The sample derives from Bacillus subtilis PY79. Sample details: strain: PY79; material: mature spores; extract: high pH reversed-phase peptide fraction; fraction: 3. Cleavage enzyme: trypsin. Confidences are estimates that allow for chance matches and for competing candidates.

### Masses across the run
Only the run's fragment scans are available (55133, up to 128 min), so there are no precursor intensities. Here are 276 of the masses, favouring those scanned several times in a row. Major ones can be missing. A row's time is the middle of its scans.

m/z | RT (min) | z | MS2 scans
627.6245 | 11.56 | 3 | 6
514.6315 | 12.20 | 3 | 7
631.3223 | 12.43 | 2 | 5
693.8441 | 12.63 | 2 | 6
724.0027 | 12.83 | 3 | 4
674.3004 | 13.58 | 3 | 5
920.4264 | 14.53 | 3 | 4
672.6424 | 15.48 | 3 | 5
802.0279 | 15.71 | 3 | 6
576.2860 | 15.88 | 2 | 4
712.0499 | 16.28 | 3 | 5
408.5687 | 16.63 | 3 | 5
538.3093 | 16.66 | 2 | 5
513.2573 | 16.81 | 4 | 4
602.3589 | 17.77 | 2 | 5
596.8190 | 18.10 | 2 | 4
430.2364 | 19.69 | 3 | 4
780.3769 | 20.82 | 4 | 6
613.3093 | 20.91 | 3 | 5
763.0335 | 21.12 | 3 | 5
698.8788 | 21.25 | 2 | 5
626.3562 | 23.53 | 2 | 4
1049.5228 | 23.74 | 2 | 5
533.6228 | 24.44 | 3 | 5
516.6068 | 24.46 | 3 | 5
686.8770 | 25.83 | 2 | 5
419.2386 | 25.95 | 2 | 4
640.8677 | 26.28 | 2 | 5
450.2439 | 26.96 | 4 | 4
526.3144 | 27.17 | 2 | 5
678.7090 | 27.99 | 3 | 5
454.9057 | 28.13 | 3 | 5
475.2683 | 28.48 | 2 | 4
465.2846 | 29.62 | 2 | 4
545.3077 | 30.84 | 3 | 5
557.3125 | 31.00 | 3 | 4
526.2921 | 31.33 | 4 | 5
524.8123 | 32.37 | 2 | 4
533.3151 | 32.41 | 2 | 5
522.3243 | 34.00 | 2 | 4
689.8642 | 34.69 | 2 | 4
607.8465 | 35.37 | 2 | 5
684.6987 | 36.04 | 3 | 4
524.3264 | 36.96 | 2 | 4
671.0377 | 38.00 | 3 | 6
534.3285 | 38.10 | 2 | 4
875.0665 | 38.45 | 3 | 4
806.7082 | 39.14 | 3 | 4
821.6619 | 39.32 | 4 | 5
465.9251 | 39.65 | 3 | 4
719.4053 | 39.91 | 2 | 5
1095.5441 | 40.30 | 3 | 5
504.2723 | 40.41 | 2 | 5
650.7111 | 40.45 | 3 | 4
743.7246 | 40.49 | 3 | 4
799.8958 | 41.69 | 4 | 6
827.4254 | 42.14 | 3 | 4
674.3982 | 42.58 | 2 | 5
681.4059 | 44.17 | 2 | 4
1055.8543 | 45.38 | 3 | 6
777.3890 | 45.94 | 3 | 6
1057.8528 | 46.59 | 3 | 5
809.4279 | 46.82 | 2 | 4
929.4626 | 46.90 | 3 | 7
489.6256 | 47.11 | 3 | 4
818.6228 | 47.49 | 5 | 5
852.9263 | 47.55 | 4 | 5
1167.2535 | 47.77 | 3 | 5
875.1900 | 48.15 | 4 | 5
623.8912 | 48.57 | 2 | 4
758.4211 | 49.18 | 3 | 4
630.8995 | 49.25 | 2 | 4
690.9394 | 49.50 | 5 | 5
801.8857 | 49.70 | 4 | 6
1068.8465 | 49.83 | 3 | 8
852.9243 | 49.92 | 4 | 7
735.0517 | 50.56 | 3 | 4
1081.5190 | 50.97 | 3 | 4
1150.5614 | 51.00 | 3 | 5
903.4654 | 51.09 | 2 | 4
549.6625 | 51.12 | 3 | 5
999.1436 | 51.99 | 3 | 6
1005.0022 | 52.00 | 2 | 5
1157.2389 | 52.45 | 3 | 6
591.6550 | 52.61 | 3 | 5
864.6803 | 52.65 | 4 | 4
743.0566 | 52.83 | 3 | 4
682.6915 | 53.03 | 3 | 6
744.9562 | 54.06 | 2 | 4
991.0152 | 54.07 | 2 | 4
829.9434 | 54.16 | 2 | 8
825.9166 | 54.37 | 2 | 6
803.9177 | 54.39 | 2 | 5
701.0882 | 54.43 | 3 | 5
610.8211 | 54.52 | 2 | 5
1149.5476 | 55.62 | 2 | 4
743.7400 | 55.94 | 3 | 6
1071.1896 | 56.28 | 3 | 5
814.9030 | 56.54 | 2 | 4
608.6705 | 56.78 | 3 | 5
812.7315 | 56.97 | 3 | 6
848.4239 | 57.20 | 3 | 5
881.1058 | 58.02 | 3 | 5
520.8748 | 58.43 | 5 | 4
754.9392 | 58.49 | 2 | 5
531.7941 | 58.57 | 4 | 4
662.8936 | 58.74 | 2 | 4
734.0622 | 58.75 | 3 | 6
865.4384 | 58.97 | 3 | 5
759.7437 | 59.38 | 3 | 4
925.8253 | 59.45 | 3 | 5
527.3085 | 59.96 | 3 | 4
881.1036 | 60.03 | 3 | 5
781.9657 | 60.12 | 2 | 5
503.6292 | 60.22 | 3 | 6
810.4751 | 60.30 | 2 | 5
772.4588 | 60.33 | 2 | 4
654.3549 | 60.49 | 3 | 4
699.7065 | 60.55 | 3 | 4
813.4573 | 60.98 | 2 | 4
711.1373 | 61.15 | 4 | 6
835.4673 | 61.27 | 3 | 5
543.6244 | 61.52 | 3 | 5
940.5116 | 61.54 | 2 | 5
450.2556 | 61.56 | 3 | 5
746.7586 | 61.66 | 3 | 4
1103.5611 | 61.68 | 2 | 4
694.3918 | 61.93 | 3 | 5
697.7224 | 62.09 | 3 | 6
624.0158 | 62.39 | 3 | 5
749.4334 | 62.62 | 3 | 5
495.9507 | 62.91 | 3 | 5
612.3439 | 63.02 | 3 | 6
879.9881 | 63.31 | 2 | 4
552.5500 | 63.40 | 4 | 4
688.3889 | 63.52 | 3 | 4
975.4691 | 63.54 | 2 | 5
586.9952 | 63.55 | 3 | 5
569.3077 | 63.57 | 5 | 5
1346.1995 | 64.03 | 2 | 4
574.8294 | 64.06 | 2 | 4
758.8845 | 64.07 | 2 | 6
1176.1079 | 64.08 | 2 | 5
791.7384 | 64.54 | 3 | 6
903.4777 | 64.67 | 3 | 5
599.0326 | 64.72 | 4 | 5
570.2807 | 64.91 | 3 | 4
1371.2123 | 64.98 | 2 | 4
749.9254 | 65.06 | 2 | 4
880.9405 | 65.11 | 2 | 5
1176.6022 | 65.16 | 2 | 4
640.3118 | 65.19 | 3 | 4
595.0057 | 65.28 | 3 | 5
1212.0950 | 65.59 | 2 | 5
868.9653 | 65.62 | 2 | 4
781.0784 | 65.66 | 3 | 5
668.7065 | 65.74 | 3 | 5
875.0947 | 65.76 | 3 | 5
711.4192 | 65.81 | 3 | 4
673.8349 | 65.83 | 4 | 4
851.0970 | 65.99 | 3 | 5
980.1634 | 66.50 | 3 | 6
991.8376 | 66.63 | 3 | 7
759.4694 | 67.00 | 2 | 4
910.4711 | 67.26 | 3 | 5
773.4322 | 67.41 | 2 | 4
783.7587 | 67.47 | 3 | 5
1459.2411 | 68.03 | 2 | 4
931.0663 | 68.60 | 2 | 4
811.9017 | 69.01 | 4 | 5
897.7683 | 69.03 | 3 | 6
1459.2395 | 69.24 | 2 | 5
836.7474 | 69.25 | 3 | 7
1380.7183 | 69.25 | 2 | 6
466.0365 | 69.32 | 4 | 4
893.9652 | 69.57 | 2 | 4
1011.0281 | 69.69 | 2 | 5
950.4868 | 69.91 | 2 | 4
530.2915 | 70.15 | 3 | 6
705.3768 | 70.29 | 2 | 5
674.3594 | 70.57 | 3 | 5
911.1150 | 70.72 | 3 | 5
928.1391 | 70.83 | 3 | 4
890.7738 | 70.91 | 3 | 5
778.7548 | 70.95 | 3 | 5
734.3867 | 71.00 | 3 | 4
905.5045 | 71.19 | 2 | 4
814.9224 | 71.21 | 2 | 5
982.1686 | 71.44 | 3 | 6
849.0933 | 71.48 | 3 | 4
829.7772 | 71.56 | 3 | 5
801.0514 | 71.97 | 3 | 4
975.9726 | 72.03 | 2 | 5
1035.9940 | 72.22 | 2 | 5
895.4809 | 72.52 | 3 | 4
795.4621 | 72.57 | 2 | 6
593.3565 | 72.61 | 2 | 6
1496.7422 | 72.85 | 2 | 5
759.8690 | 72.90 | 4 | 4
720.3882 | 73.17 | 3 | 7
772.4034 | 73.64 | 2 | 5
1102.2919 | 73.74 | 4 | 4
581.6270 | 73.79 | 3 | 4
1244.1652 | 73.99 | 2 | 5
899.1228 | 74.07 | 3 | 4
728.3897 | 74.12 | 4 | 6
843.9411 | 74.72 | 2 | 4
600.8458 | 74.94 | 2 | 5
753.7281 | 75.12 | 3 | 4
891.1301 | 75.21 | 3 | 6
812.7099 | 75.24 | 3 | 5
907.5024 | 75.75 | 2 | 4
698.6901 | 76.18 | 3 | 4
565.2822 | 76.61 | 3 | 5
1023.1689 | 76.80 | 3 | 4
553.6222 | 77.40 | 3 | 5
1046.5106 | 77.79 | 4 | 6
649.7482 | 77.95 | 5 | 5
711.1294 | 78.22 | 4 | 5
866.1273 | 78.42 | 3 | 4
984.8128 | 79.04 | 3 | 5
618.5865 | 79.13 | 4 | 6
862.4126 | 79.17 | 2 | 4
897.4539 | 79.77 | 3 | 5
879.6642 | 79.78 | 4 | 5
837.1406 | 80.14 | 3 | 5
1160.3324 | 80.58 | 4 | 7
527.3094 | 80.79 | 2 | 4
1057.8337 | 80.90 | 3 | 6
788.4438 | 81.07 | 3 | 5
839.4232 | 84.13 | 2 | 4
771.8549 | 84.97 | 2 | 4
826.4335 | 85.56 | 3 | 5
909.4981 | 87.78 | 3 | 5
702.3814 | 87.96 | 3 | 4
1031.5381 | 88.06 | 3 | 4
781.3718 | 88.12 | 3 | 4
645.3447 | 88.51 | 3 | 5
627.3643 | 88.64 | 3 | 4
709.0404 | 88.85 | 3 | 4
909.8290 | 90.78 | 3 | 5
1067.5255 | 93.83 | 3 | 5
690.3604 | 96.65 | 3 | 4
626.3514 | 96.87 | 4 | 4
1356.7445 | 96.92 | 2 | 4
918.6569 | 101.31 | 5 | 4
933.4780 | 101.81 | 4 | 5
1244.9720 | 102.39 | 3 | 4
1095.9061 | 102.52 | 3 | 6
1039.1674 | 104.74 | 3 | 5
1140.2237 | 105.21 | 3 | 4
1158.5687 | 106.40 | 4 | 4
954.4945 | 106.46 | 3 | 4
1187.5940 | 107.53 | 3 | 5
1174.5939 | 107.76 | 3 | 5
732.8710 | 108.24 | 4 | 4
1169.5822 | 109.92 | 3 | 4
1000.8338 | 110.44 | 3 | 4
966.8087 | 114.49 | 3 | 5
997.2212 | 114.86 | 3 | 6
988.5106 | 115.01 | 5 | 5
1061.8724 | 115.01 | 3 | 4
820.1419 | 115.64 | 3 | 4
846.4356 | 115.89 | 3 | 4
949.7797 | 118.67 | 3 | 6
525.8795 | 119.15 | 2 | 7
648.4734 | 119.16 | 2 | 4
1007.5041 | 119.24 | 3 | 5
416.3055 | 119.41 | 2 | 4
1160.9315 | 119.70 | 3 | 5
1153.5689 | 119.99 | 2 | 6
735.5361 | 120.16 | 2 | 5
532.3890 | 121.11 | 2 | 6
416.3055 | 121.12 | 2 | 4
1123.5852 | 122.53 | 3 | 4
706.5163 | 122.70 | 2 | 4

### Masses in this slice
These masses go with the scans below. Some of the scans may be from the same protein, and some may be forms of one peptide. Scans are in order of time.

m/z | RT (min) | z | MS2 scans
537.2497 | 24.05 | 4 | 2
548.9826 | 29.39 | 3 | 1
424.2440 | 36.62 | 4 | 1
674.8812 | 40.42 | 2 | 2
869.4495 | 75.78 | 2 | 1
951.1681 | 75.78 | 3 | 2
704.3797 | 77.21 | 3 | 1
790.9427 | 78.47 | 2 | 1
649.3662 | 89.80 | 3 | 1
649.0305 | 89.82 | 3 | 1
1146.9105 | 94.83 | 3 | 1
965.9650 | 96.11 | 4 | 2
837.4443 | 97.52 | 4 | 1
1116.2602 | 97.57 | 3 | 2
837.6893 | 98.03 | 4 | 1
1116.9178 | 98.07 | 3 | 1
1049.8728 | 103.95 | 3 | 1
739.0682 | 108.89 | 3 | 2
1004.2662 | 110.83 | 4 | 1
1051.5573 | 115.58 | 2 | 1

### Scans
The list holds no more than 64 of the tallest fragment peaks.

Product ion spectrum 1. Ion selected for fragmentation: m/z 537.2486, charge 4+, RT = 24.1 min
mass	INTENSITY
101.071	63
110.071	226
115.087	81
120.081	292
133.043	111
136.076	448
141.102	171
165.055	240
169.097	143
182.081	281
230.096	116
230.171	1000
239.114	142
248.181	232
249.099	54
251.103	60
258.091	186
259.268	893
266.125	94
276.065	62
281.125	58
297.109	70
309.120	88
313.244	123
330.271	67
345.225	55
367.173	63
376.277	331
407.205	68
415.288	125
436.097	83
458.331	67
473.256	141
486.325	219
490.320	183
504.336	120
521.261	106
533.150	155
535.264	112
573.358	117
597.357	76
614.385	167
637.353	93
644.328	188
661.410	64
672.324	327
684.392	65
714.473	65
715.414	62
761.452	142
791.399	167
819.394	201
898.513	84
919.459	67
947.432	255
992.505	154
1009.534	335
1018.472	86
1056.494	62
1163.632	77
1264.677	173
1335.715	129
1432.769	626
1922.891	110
Interpretation: unassigned

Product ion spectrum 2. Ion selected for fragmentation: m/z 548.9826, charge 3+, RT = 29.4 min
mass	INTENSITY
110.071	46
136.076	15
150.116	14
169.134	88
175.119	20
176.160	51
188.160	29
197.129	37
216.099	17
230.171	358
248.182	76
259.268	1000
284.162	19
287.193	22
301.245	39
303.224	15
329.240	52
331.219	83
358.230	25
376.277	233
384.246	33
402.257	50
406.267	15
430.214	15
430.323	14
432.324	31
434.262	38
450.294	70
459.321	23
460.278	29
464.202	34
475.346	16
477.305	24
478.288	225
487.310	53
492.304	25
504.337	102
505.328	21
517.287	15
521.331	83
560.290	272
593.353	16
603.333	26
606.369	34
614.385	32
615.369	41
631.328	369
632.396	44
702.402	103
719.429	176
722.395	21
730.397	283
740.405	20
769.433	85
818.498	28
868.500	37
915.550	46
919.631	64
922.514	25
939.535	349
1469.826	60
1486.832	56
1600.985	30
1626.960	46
Interpretation: [TMT6plex]-QSDAVPVSQQK[TMT6plex] (99%)
Protein: Gamma-D-glutamyl-L-lysine dipeptidyl-peptidase (ykfC, O35010)
Peak assignments: y1 (376.277); y2 (504.337); y3 (632.396); y4 (719.429); y5 (818.498); y6 (915.550); b1 (358.230); b3 (560.290); b4 (631.328); b5 (730.397); y2-NH3 (487.310); y3-H2O (614.385); y3-NH3 (615.369); y4-NH3 (702.402); a4 (603.333); int. PVS (284.162); cleaved tag (230.171)

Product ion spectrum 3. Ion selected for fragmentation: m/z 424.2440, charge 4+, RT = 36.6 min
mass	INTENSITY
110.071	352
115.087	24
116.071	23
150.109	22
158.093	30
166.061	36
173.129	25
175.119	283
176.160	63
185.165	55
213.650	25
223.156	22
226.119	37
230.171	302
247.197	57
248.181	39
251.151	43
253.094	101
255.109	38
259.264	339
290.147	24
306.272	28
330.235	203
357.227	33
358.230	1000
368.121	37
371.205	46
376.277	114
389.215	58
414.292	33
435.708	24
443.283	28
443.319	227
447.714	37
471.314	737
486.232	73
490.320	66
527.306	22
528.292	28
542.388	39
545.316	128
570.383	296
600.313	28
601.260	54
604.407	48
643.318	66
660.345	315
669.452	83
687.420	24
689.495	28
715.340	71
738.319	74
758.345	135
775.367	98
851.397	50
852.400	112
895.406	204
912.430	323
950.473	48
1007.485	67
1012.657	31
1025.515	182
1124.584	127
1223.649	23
Interpretation: [TMT6plex]-QIVVIHDDRVDR (99%)
Protein: Putative glycerophosphodiester phosphodiesterase YhdW (yhdW, O07592)
Peak assignments: y1 (175.119); y2 (290.147); y3 (389.215); y4 (545.316); y5 (660.345); y6 (775.367); y7 (912.430); y8 (1025.515); y9 (1124.584); y10 (1223.649); b1 (358.230); b2 (471.314); b3 (570.383); b4 (669.452); y1-NH3 (158.093); y3-H2O (371.205); y4-H2O (527.306); y4-NH3 (528.292); y5-NH3 (643.318); y6-NH3 (758.345); y7-NH3 (895.406); y7-H2O++ (447.714); a1 (330.235); a2 (443.319); a3 (542.388); int. IH-CO (223.156); int. IH (251.151); int. HD (253.094); int. HDD (368.121); int. DDRV (486.232); imm(H) (110.071); cleaved tag (230.171)

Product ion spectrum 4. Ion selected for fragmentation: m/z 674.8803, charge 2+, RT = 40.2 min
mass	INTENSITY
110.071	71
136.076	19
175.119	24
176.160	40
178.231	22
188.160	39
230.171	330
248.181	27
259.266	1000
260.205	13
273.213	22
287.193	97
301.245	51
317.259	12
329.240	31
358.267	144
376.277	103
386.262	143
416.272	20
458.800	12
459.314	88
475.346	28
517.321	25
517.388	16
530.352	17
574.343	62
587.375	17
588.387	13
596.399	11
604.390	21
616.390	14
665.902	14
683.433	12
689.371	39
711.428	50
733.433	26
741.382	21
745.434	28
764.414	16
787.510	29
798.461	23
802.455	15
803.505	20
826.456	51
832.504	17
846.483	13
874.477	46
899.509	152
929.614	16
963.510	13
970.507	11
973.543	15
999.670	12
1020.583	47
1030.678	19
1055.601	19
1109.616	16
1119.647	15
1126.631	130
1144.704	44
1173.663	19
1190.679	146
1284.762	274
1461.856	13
Interpretation: [TMT6plex]-GVPLDDM[Oxidation]K[TMT6plex] (99%)
Protein: Gamma-D-glutamyl-L-lysine dipeptidyl-peptidase (ykfC, O35010)
Peak assignments: y1 (376.277); y6 (963.510); b1 (287.193); b2 (386.262); b4 (596.399); b5 (711.428); b6 (826.456); y2-CH4SO (459.314); y3-CH4SO (574.343); y4-CH4SO (689.371); y5-CH4SO (802.455); y6-CH4SO (899.509); a2 (358.267); a5 (683.433); a6 (798.461); cleaved tag (230.171)

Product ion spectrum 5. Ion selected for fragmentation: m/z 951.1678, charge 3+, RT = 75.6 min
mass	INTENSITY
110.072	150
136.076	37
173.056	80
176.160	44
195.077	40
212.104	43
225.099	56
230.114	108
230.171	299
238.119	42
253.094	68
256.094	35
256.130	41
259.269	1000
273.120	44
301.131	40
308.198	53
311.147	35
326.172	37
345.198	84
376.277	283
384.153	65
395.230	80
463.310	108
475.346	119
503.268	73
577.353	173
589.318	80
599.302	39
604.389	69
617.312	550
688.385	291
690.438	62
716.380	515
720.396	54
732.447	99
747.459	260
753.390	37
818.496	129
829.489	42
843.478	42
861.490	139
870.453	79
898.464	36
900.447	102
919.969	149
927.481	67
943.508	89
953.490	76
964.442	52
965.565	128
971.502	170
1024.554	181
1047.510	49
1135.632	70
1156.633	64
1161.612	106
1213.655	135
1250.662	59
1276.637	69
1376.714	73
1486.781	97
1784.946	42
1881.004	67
Interpretation: [TMT6plex]-DGTNVPGTPPLSPLDHYEQEVK[TMT6plex] (99%)
Protein: Menaquinol:cytochrome c reductase iron-sulfur subunit (qcrA, A3F3A1)
Peak assignments: y1 (376.277); y2 (475.346); y3 (604.389); y4 (732.447); y5 (861.490); y6 (1024.554); y7 (1161.612); y8 (1276.637); y10 (1486.781); y14 (1881.004); b1 (345.198); b3 (503.268); b4 (617.312); b5 (716.380); b7 (870.453); b8 (971.502); y5-H2O (843.478); b4-H2O (599.302); b8-H2O (953.490); a4 (589.318); a5 (688.385); a8 (943.508); int. DH-CO (225.099); int. PGT-H2O (238.119); int. DH (253.094); int. PGT (256.130); int. GTN (273.120); int. HY (301.131); int. PPL (308.198); int. PLD (326.172); int. PPLS (395.230); imm(H) (110.072); imm(Y) (136.076); cleaved tag (230.171)

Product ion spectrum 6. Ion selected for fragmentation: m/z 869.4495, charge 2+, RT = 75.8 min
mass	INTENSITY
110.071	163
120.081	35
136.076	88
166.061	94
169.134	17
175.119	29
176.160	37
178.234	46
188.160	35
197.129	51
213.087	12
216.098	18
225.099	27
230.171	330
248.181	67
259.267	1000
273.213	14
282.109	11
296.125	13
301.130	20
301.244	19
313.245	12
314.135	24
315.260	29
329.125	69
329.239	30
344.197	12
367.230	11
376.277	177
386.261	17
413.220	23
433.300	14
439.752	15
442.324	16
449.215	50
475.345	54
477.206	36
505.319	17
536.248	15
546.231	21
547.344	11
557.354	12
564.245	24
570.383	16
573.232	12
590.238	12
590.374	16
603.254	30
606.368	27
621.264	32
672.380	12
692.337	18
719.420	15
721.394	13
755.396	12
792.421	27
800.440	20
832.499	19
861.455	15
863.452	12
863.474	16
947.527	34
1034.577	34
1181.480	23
Interpretation: no reliable match

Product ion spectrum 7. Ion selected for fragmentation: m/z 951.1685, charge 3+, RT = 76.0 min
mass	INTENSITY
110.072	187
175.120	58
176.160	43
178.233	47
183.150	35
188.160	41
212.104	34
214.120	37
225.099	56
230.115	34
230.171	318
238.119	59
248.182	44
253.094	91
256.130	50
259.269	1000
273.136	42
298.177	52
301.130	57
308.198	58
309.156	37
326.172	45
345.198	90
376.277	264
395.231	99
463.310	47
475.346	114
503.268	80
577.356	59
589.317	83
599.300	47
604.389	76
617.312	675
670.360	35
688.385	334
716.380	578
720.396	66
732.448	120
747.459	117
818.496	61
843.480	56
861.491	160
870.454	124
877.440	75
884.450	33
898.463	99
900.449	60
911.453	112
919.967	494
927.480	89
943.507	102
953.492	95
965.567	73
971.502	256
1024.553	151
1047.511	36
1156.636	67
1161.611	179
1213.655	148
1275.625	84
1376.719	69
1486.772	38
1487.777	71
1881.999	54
Same precursor as scan 5 and at about the same time. The peaks in common include that scan's y1, y2, y3, y4, y5, y6, y7 and y10.
Interpretation: [TMT6plex]-DGTNVPGTPPLSPLDHYEQEVK[TMT6plex] (99%)
Protein: Menaquinol:cytochrome c reductase iron-sulfur subunit (qcrA, A3F3A1)
Peak assignments: y1 (376.277); y2 (475.346); y3 (604.389); y4 (732.448); y5 (861.491); y6 (1024.553); y7 (1161.611); y10 (1486.772); b1 (345.198); b3 (503.268); b4 (617.312); b5 (716.380); b7 (870.454); b8 (971.502); y5-H2O (843.480); b4-H2O (599.300); b8-H2O (953.492); a4 (589.317); a5 (688.385); a8 (943.507); int. NV (214.120); int. DH-CO (225.099); int. PGT-H2O (238.119); int. DH (253.094); int. PGT (256.130); int. HY-CO (273.136); int. PLS (298.177); int. HY (301.130); int. PPL (308.198); int. PLD (326.172); int. PPLS (395.231); imm(H) (110.072); cleaved tag (230.171)

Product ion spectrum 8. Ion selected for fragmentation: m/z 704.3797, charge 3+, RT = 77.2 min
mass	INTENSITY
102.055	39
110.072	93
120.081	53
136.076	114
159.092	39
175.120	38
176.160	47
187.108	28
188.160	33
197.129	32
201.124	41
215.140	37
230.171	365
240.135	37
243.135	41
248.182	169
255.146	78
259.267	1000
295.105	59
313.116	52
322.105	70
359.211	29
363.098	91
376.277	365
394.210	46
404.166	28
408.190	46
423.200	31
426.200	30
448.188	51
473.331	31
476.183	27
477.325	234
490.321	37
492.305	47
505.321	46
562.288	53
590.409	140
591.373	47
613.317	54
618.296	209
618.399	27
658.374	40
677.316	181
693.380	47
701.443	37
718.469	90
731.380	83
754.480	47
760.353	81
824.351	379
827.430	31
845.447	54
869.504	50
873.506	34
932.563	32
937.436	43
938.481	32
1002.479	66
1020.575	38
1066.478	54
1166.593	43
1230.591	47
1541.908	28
Interpretation: [TMT6plex]-M[Oxidation]NADM[Oxidation]IELDVQLTK[TMT6plex] (90%)
Protein: Putative glycerophosphodiester phosphodiesterase YhdW (yhdW, O07592)
Peak assignments: y1 (376.277); y2 (477.325); y3 (590.409); y4 (718.469); y6 (932.563); b3 (562.288); b4 (677.316); b5 (824.351); b6 (937.436); b7 (1066.478); y4-NH3 (701.443); b4-CH4SO (613.317); b5-CH4SO (760.353); b7-CH4SO (1002.479); b9-CH4SO (1230.591); imm(E) (102.055); cleaved tag (230.171)

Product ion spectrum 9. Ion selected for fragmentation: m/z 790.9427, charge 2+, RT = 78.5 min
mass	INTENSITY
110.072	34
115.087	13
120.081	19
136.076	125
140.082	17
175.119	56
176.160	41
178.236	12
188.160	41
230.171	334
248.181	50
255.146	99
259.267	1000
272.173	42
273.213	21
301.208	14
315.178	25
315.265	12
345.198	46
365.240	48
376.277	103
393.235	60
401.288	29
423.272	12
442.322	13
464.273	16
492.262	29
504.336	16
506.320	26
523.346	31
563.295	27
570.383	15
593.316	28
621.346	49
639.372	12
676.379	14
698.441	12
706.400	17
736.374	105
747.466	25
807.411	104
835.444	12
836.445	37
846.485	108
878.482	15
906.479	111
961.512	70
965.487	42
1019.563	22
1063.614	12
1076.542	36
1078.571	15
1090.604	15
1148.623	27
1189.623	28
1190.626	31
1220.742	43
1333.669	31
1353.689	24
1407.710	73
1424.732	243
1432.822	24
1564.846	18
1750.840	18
Interpretation: [TMT6plex]-DFTLEELQK[TMT6plex] (90%)
Protein: Putative glycerophosphodiester phosphodiesterase YhdW (yhdW, O07592)
Peak assignments: y1 (376.277); y2 (504.336); b1 (345.198); b2 (492.262); b3 (593.316); b4 (706.400); b5 (835.444); a2 (464.273); imm(F) (120.081); cleaved tag (230.171)
Probably co-isolated: [TMT6plex]-YLDDAVLAGYPR, 2+, precursor 791.42. Ions: y1 (175.119); y2 (272.173); b2 (506.320); y5 (563.295); b3 (621.346); y6 (676.379); b4 (736.374); b5 (807.411); y8 (846.485); b6 (906.479); y9 (961.512); b7 (1019.563); y10 (1076.542); b8 (1090.604); y11 (1189.623)

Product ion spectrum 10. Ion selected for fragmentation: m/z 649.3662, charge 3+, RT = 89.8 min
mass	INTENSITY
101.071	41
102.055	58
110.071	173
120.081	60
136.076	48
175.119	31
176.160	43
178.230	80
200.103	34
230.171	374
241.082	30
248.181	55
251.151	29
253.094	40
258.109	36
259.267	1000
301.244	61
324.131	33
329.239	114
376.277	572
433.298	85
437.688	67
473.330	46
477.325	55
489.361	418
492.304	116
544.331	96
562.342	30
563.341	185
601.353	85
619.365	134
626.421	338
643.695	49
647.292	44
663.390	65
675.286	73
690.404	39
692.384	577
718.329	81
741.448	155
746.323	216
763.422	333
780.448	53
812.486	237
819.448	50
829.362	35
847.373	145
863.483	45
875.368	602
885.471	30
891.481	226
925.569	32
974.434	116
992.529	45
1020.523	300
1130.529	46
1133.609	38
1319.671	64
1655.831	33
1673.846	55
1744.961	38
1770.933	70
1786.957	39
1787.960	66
Interpretation: [TMT6plex]-VYAEAQEIADHLK[TMT6plex] picked at isotope +1 (99%)
Protein: Cell division protein SepF (sepF, O31728)
Peak assignments: y1 (376.277); y2 (489.361); y3 (626.421); y4 (741.448); y5 (812.486); y6 (925.569); b1 (329.239); b2 (492.304); b3 (563.341); b4 (692.384); b5 (763.422); b6 (891.481); b7 (1020.523); b8 (1133.609); b10 (1319.671); a1 (301.244); a6 (863.483); a7 (992.529); int. AQ (200.103); int. HL (251.151); int. DH (253.094); int. QE (258.109); int. ADH (324.131); imm(Q) (101.071); imm(E) (102.055); imm(H) (110.071); imm(Y) (136.076); cleaved tag (230.171)

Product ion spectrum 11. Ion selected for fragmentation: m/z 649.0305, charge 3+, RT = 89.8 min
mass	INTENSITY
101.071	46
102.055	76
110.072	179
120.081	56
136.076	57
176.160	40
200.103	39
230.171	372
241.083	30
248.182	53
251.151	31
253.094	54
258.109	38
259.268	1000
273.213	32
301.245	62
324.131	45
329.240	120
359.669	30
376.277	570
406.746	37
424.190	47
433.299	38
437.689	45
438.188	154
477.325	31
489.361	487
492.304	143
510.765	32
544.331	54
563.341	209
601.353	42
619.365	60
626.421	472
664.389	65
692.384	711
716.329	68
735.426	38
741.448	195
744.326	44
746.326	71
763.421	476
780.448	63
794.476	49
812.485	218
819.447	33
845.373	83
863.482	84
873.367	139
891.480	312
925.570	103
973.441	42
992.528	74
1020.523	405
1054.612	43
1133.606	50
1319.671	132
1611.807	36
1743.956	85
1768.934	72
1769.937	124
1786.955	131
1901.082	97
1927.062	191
Interpretation: [TMT6plex]-VYAEAQEIADHLK[TMT6plex] (99%)
Protein: Cell division protein SepF (sepF, O31728)
Peak assignments: y1 (376.277); y2 (489.361); y3 (626.421); y4 (741.448); y5 (812.485); y5++ (406.746); y6 (925.570); y7 (1054.612); b1 (329.240); b2 (492.304); b3 (563.341); b4 (692.384); b5 (763.421); b6 (891.480); b7 (1020.523); b8 (1133.606); b10 (1319.671); y5-H2O (794.476); a1 (301.245); a4 (664.389); a5 (735.426); a6 (863.482); a7 (992.528); int. AQ (200.103); int. HL (251.151); int. DH (253.094); int. QE (258.109); int. ADH (324.131); imm(Q) (101.071); imm(E) (102.055); imm(H) (110.072); imm(Y) (136.076); cleaved tag (230.171)

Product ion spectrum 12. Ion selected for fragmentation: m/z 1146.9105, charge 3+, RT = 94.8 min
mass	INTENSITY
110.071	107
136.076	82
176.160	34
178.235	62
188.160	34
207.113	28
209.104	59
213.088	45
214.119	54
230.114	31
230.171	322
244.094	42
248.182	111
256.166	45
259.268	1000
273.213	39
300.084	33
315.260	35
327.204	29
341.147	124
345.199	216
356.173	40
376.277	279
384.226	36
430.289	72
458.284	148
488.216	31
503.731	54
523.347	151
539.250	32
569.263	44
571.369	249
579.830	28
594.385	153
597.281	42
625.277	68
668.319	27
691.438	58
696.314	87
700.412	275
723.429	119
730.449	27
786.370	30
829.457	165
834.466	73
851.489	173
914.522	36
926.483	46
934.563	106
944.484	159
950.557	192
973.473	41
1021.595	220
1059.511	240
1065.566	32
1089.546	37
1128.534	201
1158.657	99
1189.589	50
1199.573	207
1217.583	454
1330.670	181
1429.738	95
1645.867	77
Interpretation: [TMT6plex]-DILEEDDSAIVYAEPDQFHAVQEAFK[TMT6plex] picked at isotope +1 (99%)
Protein: Probable transcriptional regulatory protein YeeI (yeeI, O31509)
Peak assignments: y1 (376.277); y2 (523.347); y3 (594.385); y4 (723.429); y5 (851.489); y6 (950.557); y7 (1021.595); y8 (1158.657); y8++ (579.830); y12 (1645.867); b1 (345.199); b2 (458.284); b3 (571.369); b4 (700.412); b5 (829.457); b6 (944.484); b7 (1059.511); b9 (1217.583); b10 (1330.670); b11 (1429.738); y5-NH3 (834.466); b8-H2O (1128.534); b9-H2O (1199.573); a2 (430.289); a9 (1189.589); int. HA (209.104); int. PD (213.088); int. DQ (244.094); int. PDQ (341.147); int. FHA (356.173); int. PDQF (488.216); int. PDQFH (625.277); int. PDQFHA (696.314); imm(H) (110.071); imm(Y) (136.076); cleaved tag (230.171)

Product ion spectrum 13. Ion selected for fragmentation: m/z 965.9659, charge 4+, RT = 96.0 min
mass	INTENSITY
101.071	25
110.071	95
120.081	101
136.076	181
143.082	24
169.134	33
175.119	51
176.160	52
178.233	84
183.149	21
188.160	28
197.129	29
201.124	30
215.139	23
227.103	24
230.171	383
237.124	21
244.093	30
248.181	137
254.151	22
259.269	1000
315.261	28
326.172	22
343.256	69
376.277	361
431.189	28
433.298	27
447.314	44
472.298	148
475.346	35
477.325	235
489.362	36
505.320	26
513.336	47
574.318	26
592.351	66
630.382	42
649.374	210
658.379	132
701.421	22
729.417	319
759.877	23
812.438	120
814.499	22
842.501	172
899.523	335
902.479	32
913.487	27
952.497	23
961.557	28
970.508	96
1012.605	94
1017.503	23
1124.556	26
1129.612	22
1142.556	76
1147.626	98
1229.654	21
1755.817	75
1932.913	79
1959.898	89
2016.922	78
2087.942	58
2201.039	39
Interpretation: [TMT6plex]-GGAEENYDELRYEGFGPNGSM[Oxidation]IIVDALTNNVN[Deamidated]R (20%); [TMT6plex]-GGAEENYDELRYEGFGPNGSM[Oxidation]IIVDALTN[Deamidated]NVNR (20%); [TMT6plex]-GGAEENYDELRYEGFGPNGSM[Oxidation]IIVDALTNN[Deamidated]VNR (20%)
Localization is not certain.
Protein: Probable transcriptional regulatory protein YeeI (yeeI, O31509), if the peptide is right
Peak assignments (top candidate): y1 (175.119); y8 (902.479); y9 (1017.503); y11 (1229.654); b13 (1755.817); b15 (1959.898); b16 (2016.922); imm(F) (120.081); imm(Y) (136.076); cleaved tag (230.171)

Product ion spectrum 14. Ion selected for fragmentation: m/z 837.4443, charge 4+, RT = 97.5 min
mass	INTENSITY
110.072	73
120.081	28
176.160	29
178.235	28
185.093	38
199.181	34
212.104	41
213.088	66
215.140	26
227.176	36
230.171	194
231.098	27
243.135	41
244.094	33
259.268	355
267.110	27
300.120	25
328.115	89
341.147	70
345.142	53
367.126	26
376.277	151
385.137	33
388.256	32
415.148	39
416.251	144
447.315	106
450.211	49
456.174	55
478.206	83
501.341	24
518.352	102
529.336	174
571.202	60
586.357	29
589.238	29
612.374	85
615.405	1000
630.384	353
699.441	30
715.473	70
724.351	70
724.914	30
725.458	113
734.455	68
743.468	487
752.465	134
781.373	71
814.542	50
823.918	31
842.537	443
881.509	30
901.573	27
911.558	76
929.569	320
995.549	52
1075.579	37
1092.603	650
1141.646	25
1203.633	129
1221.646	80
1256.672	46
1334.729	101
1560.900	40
Interpretation: [TMT6plex]-WITLVSPDDQDGTELLLEPNEHPAAK[TMT6plex] (99%)
Protein: Uncharacterized protein YurT (yurT, O32161)
Peak assignments: y1 (376.277); y2 (447.315); y3 (518.352); y4 (615.405); y5 (752.465); y6 (881.509); y7 (995.549); y8 (1092.603); y9 (1221.646); y10 (1334.729); y12 (1560.900); b1 (416.251); b2 (529.336); b3 (630.384); b4 (743.468); b5 (842.537); b6 (929.569); b8 (1141.646); b9 (1256.672); y8-NH3 (1075.579); y9-H2O (1203.633); b3-H2O (612.374); b4-H2O (725.458); b6-H2O (911.558); a1 (388.256); a2 (501.341); a4 (715.473); a5 (814.542); a6 (901.573); int. SP (185.093); int. LL-CO (199.181); int. PN (212.104); int. PD (213.088); int. IT (215.140); int. LL (227.176); int. TE (231.098); int. EL (243.135); int. DQ (244.094); int. EH (267.110); int. SPD (300.120); int. PDD (328.115); int. EPN (341.147); int. SPDD (415.148); int. PDDQ (456.174); int. PNEH (478.206); int. PDDQD (571.202); imm(H) (110.072); cleaved tag (230.171)

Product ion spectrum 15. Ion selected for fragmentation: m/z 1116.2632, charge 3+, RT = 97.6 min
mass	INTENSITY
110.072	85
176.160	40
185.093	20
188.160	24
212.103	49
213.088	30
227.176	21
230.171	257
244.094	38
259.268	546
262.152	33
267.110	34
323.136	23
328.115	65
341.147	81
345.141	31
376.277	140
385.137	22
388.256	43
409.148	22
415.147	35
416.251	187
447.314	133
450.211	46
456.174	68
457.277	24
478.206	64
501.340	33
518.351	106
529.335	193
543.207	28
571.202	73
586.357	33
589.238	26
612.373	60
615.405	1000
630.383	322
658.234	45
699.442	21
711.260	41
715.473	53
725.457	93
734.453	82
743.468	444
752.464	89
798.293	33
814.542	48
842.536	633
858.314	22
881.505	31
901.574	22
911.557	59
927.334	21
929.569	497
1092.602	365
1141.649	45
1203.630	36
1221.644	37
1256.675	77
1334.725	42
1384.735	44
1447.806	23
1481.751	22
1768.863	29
Same neutral mass as scan 14, in a different charge state and at about the same time. Recurring here: that scan's y2, y3, y4, y5, y6, y8, y9 and y10.
Interpretation: [TMT6plex]-WITLVSPDDQDGTELLLEPNEHPAAK[TMT6plex] (90%)
Protein: Uncharacterized protein YurT (yurT, O32161)
Peak assignments: y1 (376.277); y2 (447.314); y3 (518.351); y4 (615.405); y5 (752.464); y6 (881.505); y8 (1092.602); y9 (1221.644); y10 (1334.725); y11 (1447.806); b1 (416.251); b2 (529.335); b3 (630.383); b4 (743.468); b5 (842.536); b6 (929.569); b8 (1141.649); b9 (1256.675); b10 (1384.735); y9-H2O (1203.630); b3-H2O (612.373); b4-H2O (725.457); b6-H2O (911.557); b11-H2O (1481.751); b14-H2O (1768.863); a1 (388.256); a2 (501.340); a4 (715.473); a5 (814.542); a6 (901.574); int. SP (185.093); int. PN (212.103); int. PD (213.088); int. LL (227.176); int. DQ (244.094); int. EH (267.110); int. EPN-H2O (323.136); int. PDD (328.115); int. EPN (341.147); int. SPDD (415.147); int. PDDQ (456.174); int. PNEH (478.206); int. PDDQD (571.202); imm(H) (110.072); cleaved tag (230.171)

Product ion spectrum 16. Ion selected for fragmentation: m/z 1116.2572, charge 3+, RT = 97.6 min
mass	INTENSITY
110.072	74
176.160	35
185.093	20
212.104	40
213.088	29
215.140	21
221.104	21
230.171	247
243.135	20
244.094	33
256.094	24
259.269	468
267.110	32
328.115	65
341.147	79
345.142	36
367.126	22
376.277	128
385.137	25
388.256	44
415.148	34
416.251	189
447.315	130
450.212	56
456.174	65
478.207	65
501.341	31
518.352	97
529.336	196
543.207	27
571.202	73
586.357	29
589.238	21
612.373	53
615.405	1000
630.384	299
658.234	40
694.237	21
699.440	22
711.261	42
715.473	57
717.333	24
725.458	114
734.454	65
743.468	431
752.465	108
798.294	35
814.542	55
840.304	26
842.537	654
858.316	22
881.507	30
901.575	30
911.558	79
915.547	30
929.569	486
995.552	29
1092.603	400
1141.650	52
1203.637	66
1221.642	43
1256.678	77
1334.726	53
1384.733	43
The same neutral mass as scan 14, at another charge and at about the same time. Shared peaks include scan 14's y3, y4, y5, y6, y7, y8, y9 and y10.
Interpretation: [TMT6plex]-WITLVSPDDQDGTELLLEPNEHPAAK[TMT6plex] (99%)
Protein: Uncharacterized protein YurT (yurT, O32161)
Peak assignments: y1 (376.277); y2 (447.315); y3 (518.352); y4 (615.405); y5 (752.465); y6 (881.507); y7 (995.552); y8 (1092.603); y9 (1221.642); y10 (1334.726); b1 (416.251); b2 (529.336); b3 (630.384); b4 (743.468); b5 (842.537); b6 (929.569); b8 (1141.650); b9 (1256.678); b10 (1384.733); y9-H2O (1203.637); b3-H2O (612.373); b4-H2O (725.458); b6-H2O (911.558); a1 (388.256); a2 (501.341); a4 (715.473); a5 (814.542); a6 (901.575); int. SP (185.093); int. PN (212.104); int. PD (213.088); int. IT (215.140); int. EL (243.135); int. DQ (244.094); int. EH (267.110); int. PDD (328.115); int. EPN (341.147); int. SPDD (415.148); int. PDDQ (456.174); int. PNEH (478.207); int. PDDQD (571.202); imm(H) (110.072); cleaved tag (230.171)

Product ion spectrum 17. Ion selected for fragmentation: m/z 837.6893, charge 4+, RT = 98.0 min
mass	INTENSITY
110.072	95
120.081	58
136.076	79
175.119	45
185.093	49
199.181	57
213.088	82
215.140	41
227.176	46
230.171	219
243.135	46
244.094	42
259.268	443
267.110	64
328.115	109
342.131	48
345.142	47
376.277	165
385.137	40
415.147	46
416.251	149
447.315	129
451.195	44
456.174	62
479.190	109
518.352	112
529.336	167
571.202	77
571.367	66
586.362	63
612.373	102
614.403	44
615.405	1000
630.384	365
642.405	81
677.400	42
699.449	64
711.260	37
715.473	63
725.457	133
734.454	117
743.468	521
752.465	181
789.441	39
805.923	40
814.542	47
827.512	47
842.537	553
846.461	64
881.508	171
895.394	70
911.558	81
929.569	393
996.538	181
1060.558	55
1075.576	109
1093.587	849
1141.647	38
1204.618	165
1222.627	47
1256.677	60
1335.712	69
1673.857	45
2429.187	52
Compared with scan 15, this peptide measures about 0.96 Da heavier. Shared peaks include that scan's b8, b9, y1, y2, y3, y4, y5 and y6. Shifted by that mass: scan 15's y9 to 1222.627, y10 to 1335.712.
Interpretation: [TMT6plex]-WITLVSPDDQDGTELLLEPN[Deamidated]EHPAAK[TMT6plex] (99%)
Protein: Uncharacterized protein YurT (yurT, O32161)
Peak assignments: y1 (376.277); y2 (447.315); y3 (518.352); y4 (615.405); y5 (752.465); y6 (881.508); y7 (996.538); y8 (1093.587); y9 (1222.627); y10 (1335.712); b1 (416.251); b2 (529.336); b3 (630.384); b4 (743.468); b5 (842.537); b6 (929.569); b8 (1141.647); b9 (1256.677); y8-H2O (1075.576); y9-H2O (1204.618); b3-H2O (612.373); b4-H2O (725.457); b6-H2O (911.558); a4 (715.473); a5 (814.542); int. SP (185.093); int. LL-CO (199.181); int. PD (213.088); int. IT (215.140); int. LL (227.176); int. EL (243.135); int. DQ (244.094); int. EH (267.110); int. PDD (328.115); int. EPN[Deamidated] (342.131); int. SPDD (415.147); int. PDDQ (456.174); int. PN[Deamidated]EH (479.190); int. PDDQD (571.202); imm(H) (110.072); cleaved tag (230.171)

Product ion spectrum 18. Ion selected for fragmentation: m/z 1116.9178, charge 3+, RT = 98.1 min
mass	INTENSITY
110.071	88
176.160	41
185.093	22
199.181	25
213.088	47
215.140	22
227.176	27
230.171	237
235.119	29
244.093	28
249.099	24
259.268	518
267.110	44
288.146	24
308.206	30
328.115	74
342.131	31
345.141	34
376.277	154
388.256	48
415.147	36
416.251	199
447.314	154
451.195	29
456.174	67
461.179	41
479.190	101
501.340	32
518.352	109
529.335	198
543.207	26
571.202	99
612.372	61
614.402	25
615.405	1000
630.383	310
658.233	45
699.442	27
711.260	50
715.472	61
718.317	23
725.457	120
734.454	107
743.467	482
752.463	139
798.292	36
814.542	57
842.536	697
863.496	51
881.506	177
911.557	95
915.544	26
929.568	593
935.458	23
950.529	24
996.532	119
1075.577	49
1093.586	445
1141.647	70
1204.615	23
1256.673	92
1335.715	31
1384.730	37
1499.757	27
Interpretation: [TMT6plex]-WITLVSPDDQDGTELLLEPN[Deamidated]EHPAAK[TMT6plex] picked at isotope +1 (90%)
Protein: Uncharacterized protein YurT (yurT, O32161)
Peak assignments: y1 (376.277); y2 (447.314); y3 (518.352); y4 (615.405); y4++ (308.206); y5 (752.463); y6 (881.506); y7 (996.532); y8 (1093.586); y10 (1335.715); b1 (416.251); b2 (529.335); b3 (630.383); b4 (743.467); b5 (842.536); b6 (929.568); b8 (1141.647); b9 (1256.673); b10 (1384.730); b11 (1499.757); y6-H2O (863.496); y8-H2O (1075.577); y9-H2O (1204.615); b3-H2O (612.372); b4-H2O (725.457); b6-H2O (911.557); a1 (388.256); a2 (501.340); a4 (715.472); a5 (814.542); int. SP (185.093); int. LL-CO (199.181); int. PD (213.088); int. IT (215.140); int. LL (227.176); int. HP (235.119); int. DQ (244.093); int. EH-H2O (249.099); int. EH (267.110); int. PDD (328.115); int. EPN[Deamidated] (342.131); int. SPDD (415.147); int. PDDQ (456.174); int. PN[Deamidated]EH (479.190); int. PDDQD (571.202); imm(H) (110.071); cleaved tag (230.171)

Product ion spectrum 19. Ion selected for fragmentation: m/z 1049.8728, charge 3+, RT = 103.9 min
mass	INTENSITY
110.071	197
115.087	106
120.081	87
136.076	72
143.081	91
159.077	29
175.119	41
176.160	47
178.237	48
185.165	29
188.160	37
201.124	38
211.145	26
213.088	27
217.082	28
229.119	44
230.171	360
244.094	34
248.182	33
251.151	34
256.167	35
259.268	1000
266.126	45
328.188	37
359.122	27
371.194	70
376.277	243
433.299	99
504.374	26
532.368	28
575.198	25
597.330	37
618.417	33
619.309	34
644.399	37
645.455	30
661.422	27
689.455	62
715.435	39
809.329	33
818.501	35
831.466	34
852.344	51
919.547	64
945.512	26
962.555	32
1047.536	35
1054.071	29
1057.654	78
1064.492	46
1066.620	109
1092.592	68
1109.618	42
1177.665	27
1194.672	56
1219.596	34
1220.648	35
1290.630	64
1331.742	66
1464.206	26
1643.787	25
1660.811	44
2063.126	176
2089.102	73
Interpretation: no confident match

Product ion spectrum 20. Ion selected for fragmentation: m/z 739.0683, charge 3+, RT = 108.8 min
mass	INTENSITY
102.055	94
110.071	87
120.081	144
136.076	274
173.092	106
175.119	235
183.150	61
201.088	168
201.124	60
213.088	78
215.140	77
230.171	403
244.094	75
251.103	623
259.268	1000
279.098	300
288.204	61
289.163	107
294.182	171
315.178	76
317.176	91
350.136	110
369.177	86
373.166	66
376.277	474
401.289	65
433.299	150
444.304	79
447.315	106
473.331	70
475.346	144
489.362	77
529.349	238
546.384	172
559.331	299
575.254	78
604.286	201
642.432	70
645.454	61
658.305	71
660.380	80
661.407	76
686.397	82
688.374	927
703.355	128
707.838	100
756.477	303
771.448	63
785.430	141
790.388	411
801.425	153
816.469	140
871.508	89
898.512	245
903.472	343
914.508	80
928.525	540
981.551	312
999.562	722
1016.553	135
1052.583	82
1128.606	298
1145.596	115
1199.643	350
Interpretation: [TMT6plex]-TIDEPLTAEIISVWENR (99%)
Protein: Uncharacterized protein YdbC (ydbC, P96598)
Peak assignments: y1 (175.119); y2 (289.163); y4 (604.286); y5 (703.355); y6 (790.388); y7 (903.472); y8 (1016.553); y9 (1145.596); b2 (444.304); b3 (559.331); b4 (688.374); b5 (785.430); b6 (898.512); b7 (999.562); b9 (1199.643); b7-H2O (981.551); b8-H2O (1052.583); a4 (660.380); imm(E) (102.055); cleaved tag (230.171)

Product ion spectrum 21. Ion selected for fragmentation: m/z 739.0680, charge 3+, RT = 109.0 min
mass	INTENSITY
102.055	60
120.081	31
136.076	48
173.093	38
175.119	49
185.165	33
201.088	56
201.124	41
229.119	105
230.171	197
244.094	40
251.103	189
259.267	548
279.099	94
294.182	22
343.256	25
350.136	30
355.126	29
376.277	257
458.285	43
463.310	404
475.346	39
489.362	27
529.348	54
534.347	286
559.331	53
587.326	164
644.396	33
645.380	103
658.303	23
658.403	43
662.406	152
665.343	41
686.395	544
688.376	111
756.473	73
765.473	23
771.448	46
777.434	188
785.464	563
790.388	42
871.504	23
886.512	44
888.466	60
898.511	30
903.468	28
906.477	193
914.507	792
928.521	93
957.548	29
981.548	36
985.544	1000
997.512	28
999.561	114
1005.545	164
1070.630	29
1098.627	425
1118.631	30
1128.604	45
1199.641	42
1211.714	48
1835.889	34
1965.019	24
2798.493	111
Same precursor as scan 20 and at about the same time. The peaks in common include scan 20's b3, b4, b6, b7, b9, y1, y6 and y7.
Interpretation: [TMT6plex]-TIDEPLTAEIISVWENR (90%)
Protein: Uncharacterized protein YdbC (ydbC, P96598)
Peak assignments: y1 (175.119); y6 (790.388); y7 (903.468); b3 (559.331); b4 (688.376); b6 (898.511); b7 (999.561); b9 (1199.641); b7-H2O (981.548); imm(E) (102.055); cleaved tag (230.171)
Probably co-isolated: [TMT6plex]-LDEVVEALIVEDQASK[TMT6plex], 3+, precursor 739.42. Ions: y1 (376.277); b2 (458.285); y2 (463.310); y3 (534.347); b3 (587.326); y4 (662.406); b4 (686.395); y5 (777.434); b5 (785.464); y6 (906.477); b6 (914.507); b7 (985.544); y7 (1005.545); b8 (1098.627); y8 (1118.631); b9 (1211.714)

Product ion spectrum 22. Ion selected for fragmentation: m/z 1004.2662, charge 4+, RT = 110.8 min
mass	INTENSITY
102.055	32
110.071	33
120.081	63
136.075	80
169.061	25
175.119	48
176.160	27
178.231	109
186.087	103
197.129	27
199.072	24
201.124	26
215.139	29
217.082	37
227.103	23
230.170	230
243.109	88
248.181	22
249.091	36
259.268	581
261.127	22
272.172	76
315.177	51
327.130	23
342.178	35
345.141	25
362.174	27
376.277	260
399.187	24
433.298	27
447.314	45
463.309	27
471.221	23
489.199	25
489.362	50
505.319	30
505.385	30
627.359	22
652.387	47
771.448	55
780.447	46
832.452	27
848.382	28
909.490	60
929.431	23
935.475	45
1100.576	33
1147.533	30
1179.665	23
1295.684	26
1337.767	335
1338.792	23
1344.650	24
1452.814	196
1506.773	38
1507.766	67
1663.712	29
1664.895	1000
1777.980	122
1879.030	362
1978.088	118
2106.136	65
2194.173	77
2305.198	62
Interpretation: NAGVEEFTVAELTM[Oxidation]LAQSEVTLPDDAK[TMT6plex]EQFEK[TMT6plex] (99%)
Protein: Probable transcriptional regulatory protein YeeI (yeeI, O31509)
Peak assignments: y1 (376.277); y2 (505.319); y3 (652.387); y4 (780.447); y5 (909.490); y8 (1452.814); y10 (1664.895); y11 (1777.980); y12 (1879.030); y13 (1978.088); y15 (2194.173); b2 (186.087); b3 (243.109); b4 (342.178); b5 (471.221); b8 (848.382); b11 (1147.533); y16-NH3 (2305.198); b2-NH3 (169.061); b9-H2O (929.431); int. LT-H2O (197.129); int. SE-H2O (199.072); int. TV (201.124); int. LT (215.139); int. SE (217.082); int. TM[Oxidation] (249.091); int. M[Oxidation]L (261.127); int. QSE-H2O (327.130); int. QSE (345.141); int. LTM[Oxidation] (362.174); imm(E) (102.055); imm(F) (120.081); cleaved tag (230.170)

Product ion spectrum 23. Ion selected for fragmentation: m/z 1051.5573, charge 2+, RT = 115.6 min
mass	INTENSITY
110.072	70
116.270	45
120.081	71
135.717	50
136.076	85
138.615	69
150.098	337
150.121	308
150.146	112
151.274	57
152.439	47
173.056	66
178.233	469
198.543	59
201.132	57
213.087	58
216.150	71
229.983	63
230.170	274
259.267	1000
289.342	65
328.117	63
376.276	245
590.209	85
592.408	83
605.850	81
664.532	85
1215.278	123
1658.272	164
Interpretation: none found

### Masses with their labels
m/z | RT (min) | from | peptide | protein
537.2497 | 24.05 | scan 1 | unknown | -
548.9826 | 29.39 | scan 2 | [TMT6plex]-QSDAVPVSQQK[TMT6plex] | ykfC
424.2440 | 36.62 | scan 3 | [TMT6plex]-QIVVIHDDRVDR | yhdW
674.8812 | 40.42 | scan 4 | [TMT6plex]-GVPLDDM[Oxidation]K[TMT6plex] | ykfC
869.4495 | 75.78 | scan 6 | unknown | -
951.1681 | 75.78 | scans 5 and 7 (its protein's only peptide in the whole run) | [TMT6plex]-DGTNVPGTPPLSPLDHYEQEVK[TMT6plex] | qcrA (rests on one peptide)
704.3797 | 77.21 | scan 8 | [TMT6plex]-M[Oxidation]NADM[Oxidation]IELDVQLTK[TMT6plex] | yhdW
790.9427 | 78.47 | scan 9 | [TMT6plex]-DFTLEELQK[TMT6plex] | yhdW
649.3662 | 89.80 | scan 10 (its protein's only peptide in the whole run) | [TMT6plex]-VYAEAQEIADHLK[TMT6plex] picked at isotope +1 | sepF (rests on one peptide)
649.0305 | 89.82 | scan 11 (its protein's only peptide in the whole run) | [TMT6plex]-VYAEAQEIADHLK[TMT6plex] | sepF (rests on one peptide)
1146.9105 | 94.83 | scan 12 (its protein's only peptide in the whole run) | [TMT6plex]-DILEEDDSAIVYAEPDQFHAVQEAFK[TMT6plex] picked at isotope +1 | yeeI (rests on one peptide)
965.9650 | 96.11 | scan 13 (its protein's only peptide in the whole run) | [TMT6plex]-GGAEENYDELRYEGFGPNGSM[Oxidation]IIVDALTNNVN[Deamidated]R (only a guess) | yeeI, if the peptide is right (rests on one peptide)
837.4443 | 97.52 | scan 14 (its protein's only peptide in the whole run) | [TMT6plex]-WITLVSPDDQDGTELLLEPNEHPAAK[TMT6plex] | yurT (rests on one peptide)
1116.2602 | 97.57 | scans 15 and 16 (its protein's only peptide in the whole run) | [TMT6plex]-WITLVSPDDQDGTELLLEPNEHPAAK[TMT6plex] | yurT (rests on one peptide)
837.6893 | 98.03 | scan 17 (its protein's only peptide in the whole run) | [TMT6plex]-WITLVSPDDQDGTELLLEPN[Deamidated]EHPAAK[TMT6plex] | yurT (rests on one peptide)
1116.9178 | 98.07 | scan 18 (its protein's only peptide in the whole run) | [TMT6plex]-WITLVSPDDQDGTELLLEPN[Deamidated]EHPAAK[TMT6plex] picked at isotope +1 | yurT (rests on one peptide)
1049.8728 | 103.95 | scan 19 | unknown | -
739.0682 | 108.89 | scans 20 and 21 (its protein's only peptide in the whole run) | [TMT6plex]-TIDEPLTAEIISVWENR | ydbC (rests on one peptide)
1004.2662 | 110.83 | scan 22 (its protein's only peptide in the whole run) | NAGVEEFTVAELTM[Oxidation]LAQSEVTLPDDAK[TMT6plex]EQFEK[TMT6plex] | yeeI (rests on one peptide)
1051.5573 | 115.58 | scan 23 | unknown | -

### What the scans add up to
- Scans 2 and 4: 2 peptides of Gamma-D-glutamyl-L-lysine dipeptidyl-peptidase (ykfC, O35010). These scans cover residues 160-170 and 228-235 of its 296 residues.
- Scans 3, 8 and 9: 3 peptides of Putative glycerophosphodiester phosphodiesterase YhdW (yhdW, O07592). These scans cover residues 27-40, 43-54 and 64-72 of its 243 residues.
- Scans 12 and 22: 2 peptides of Probable transcriptional regulatory protein YeeI (yeeI, O31509). These scans cover residues 160-217 of its 239 residues. Scan 13 may belong here too.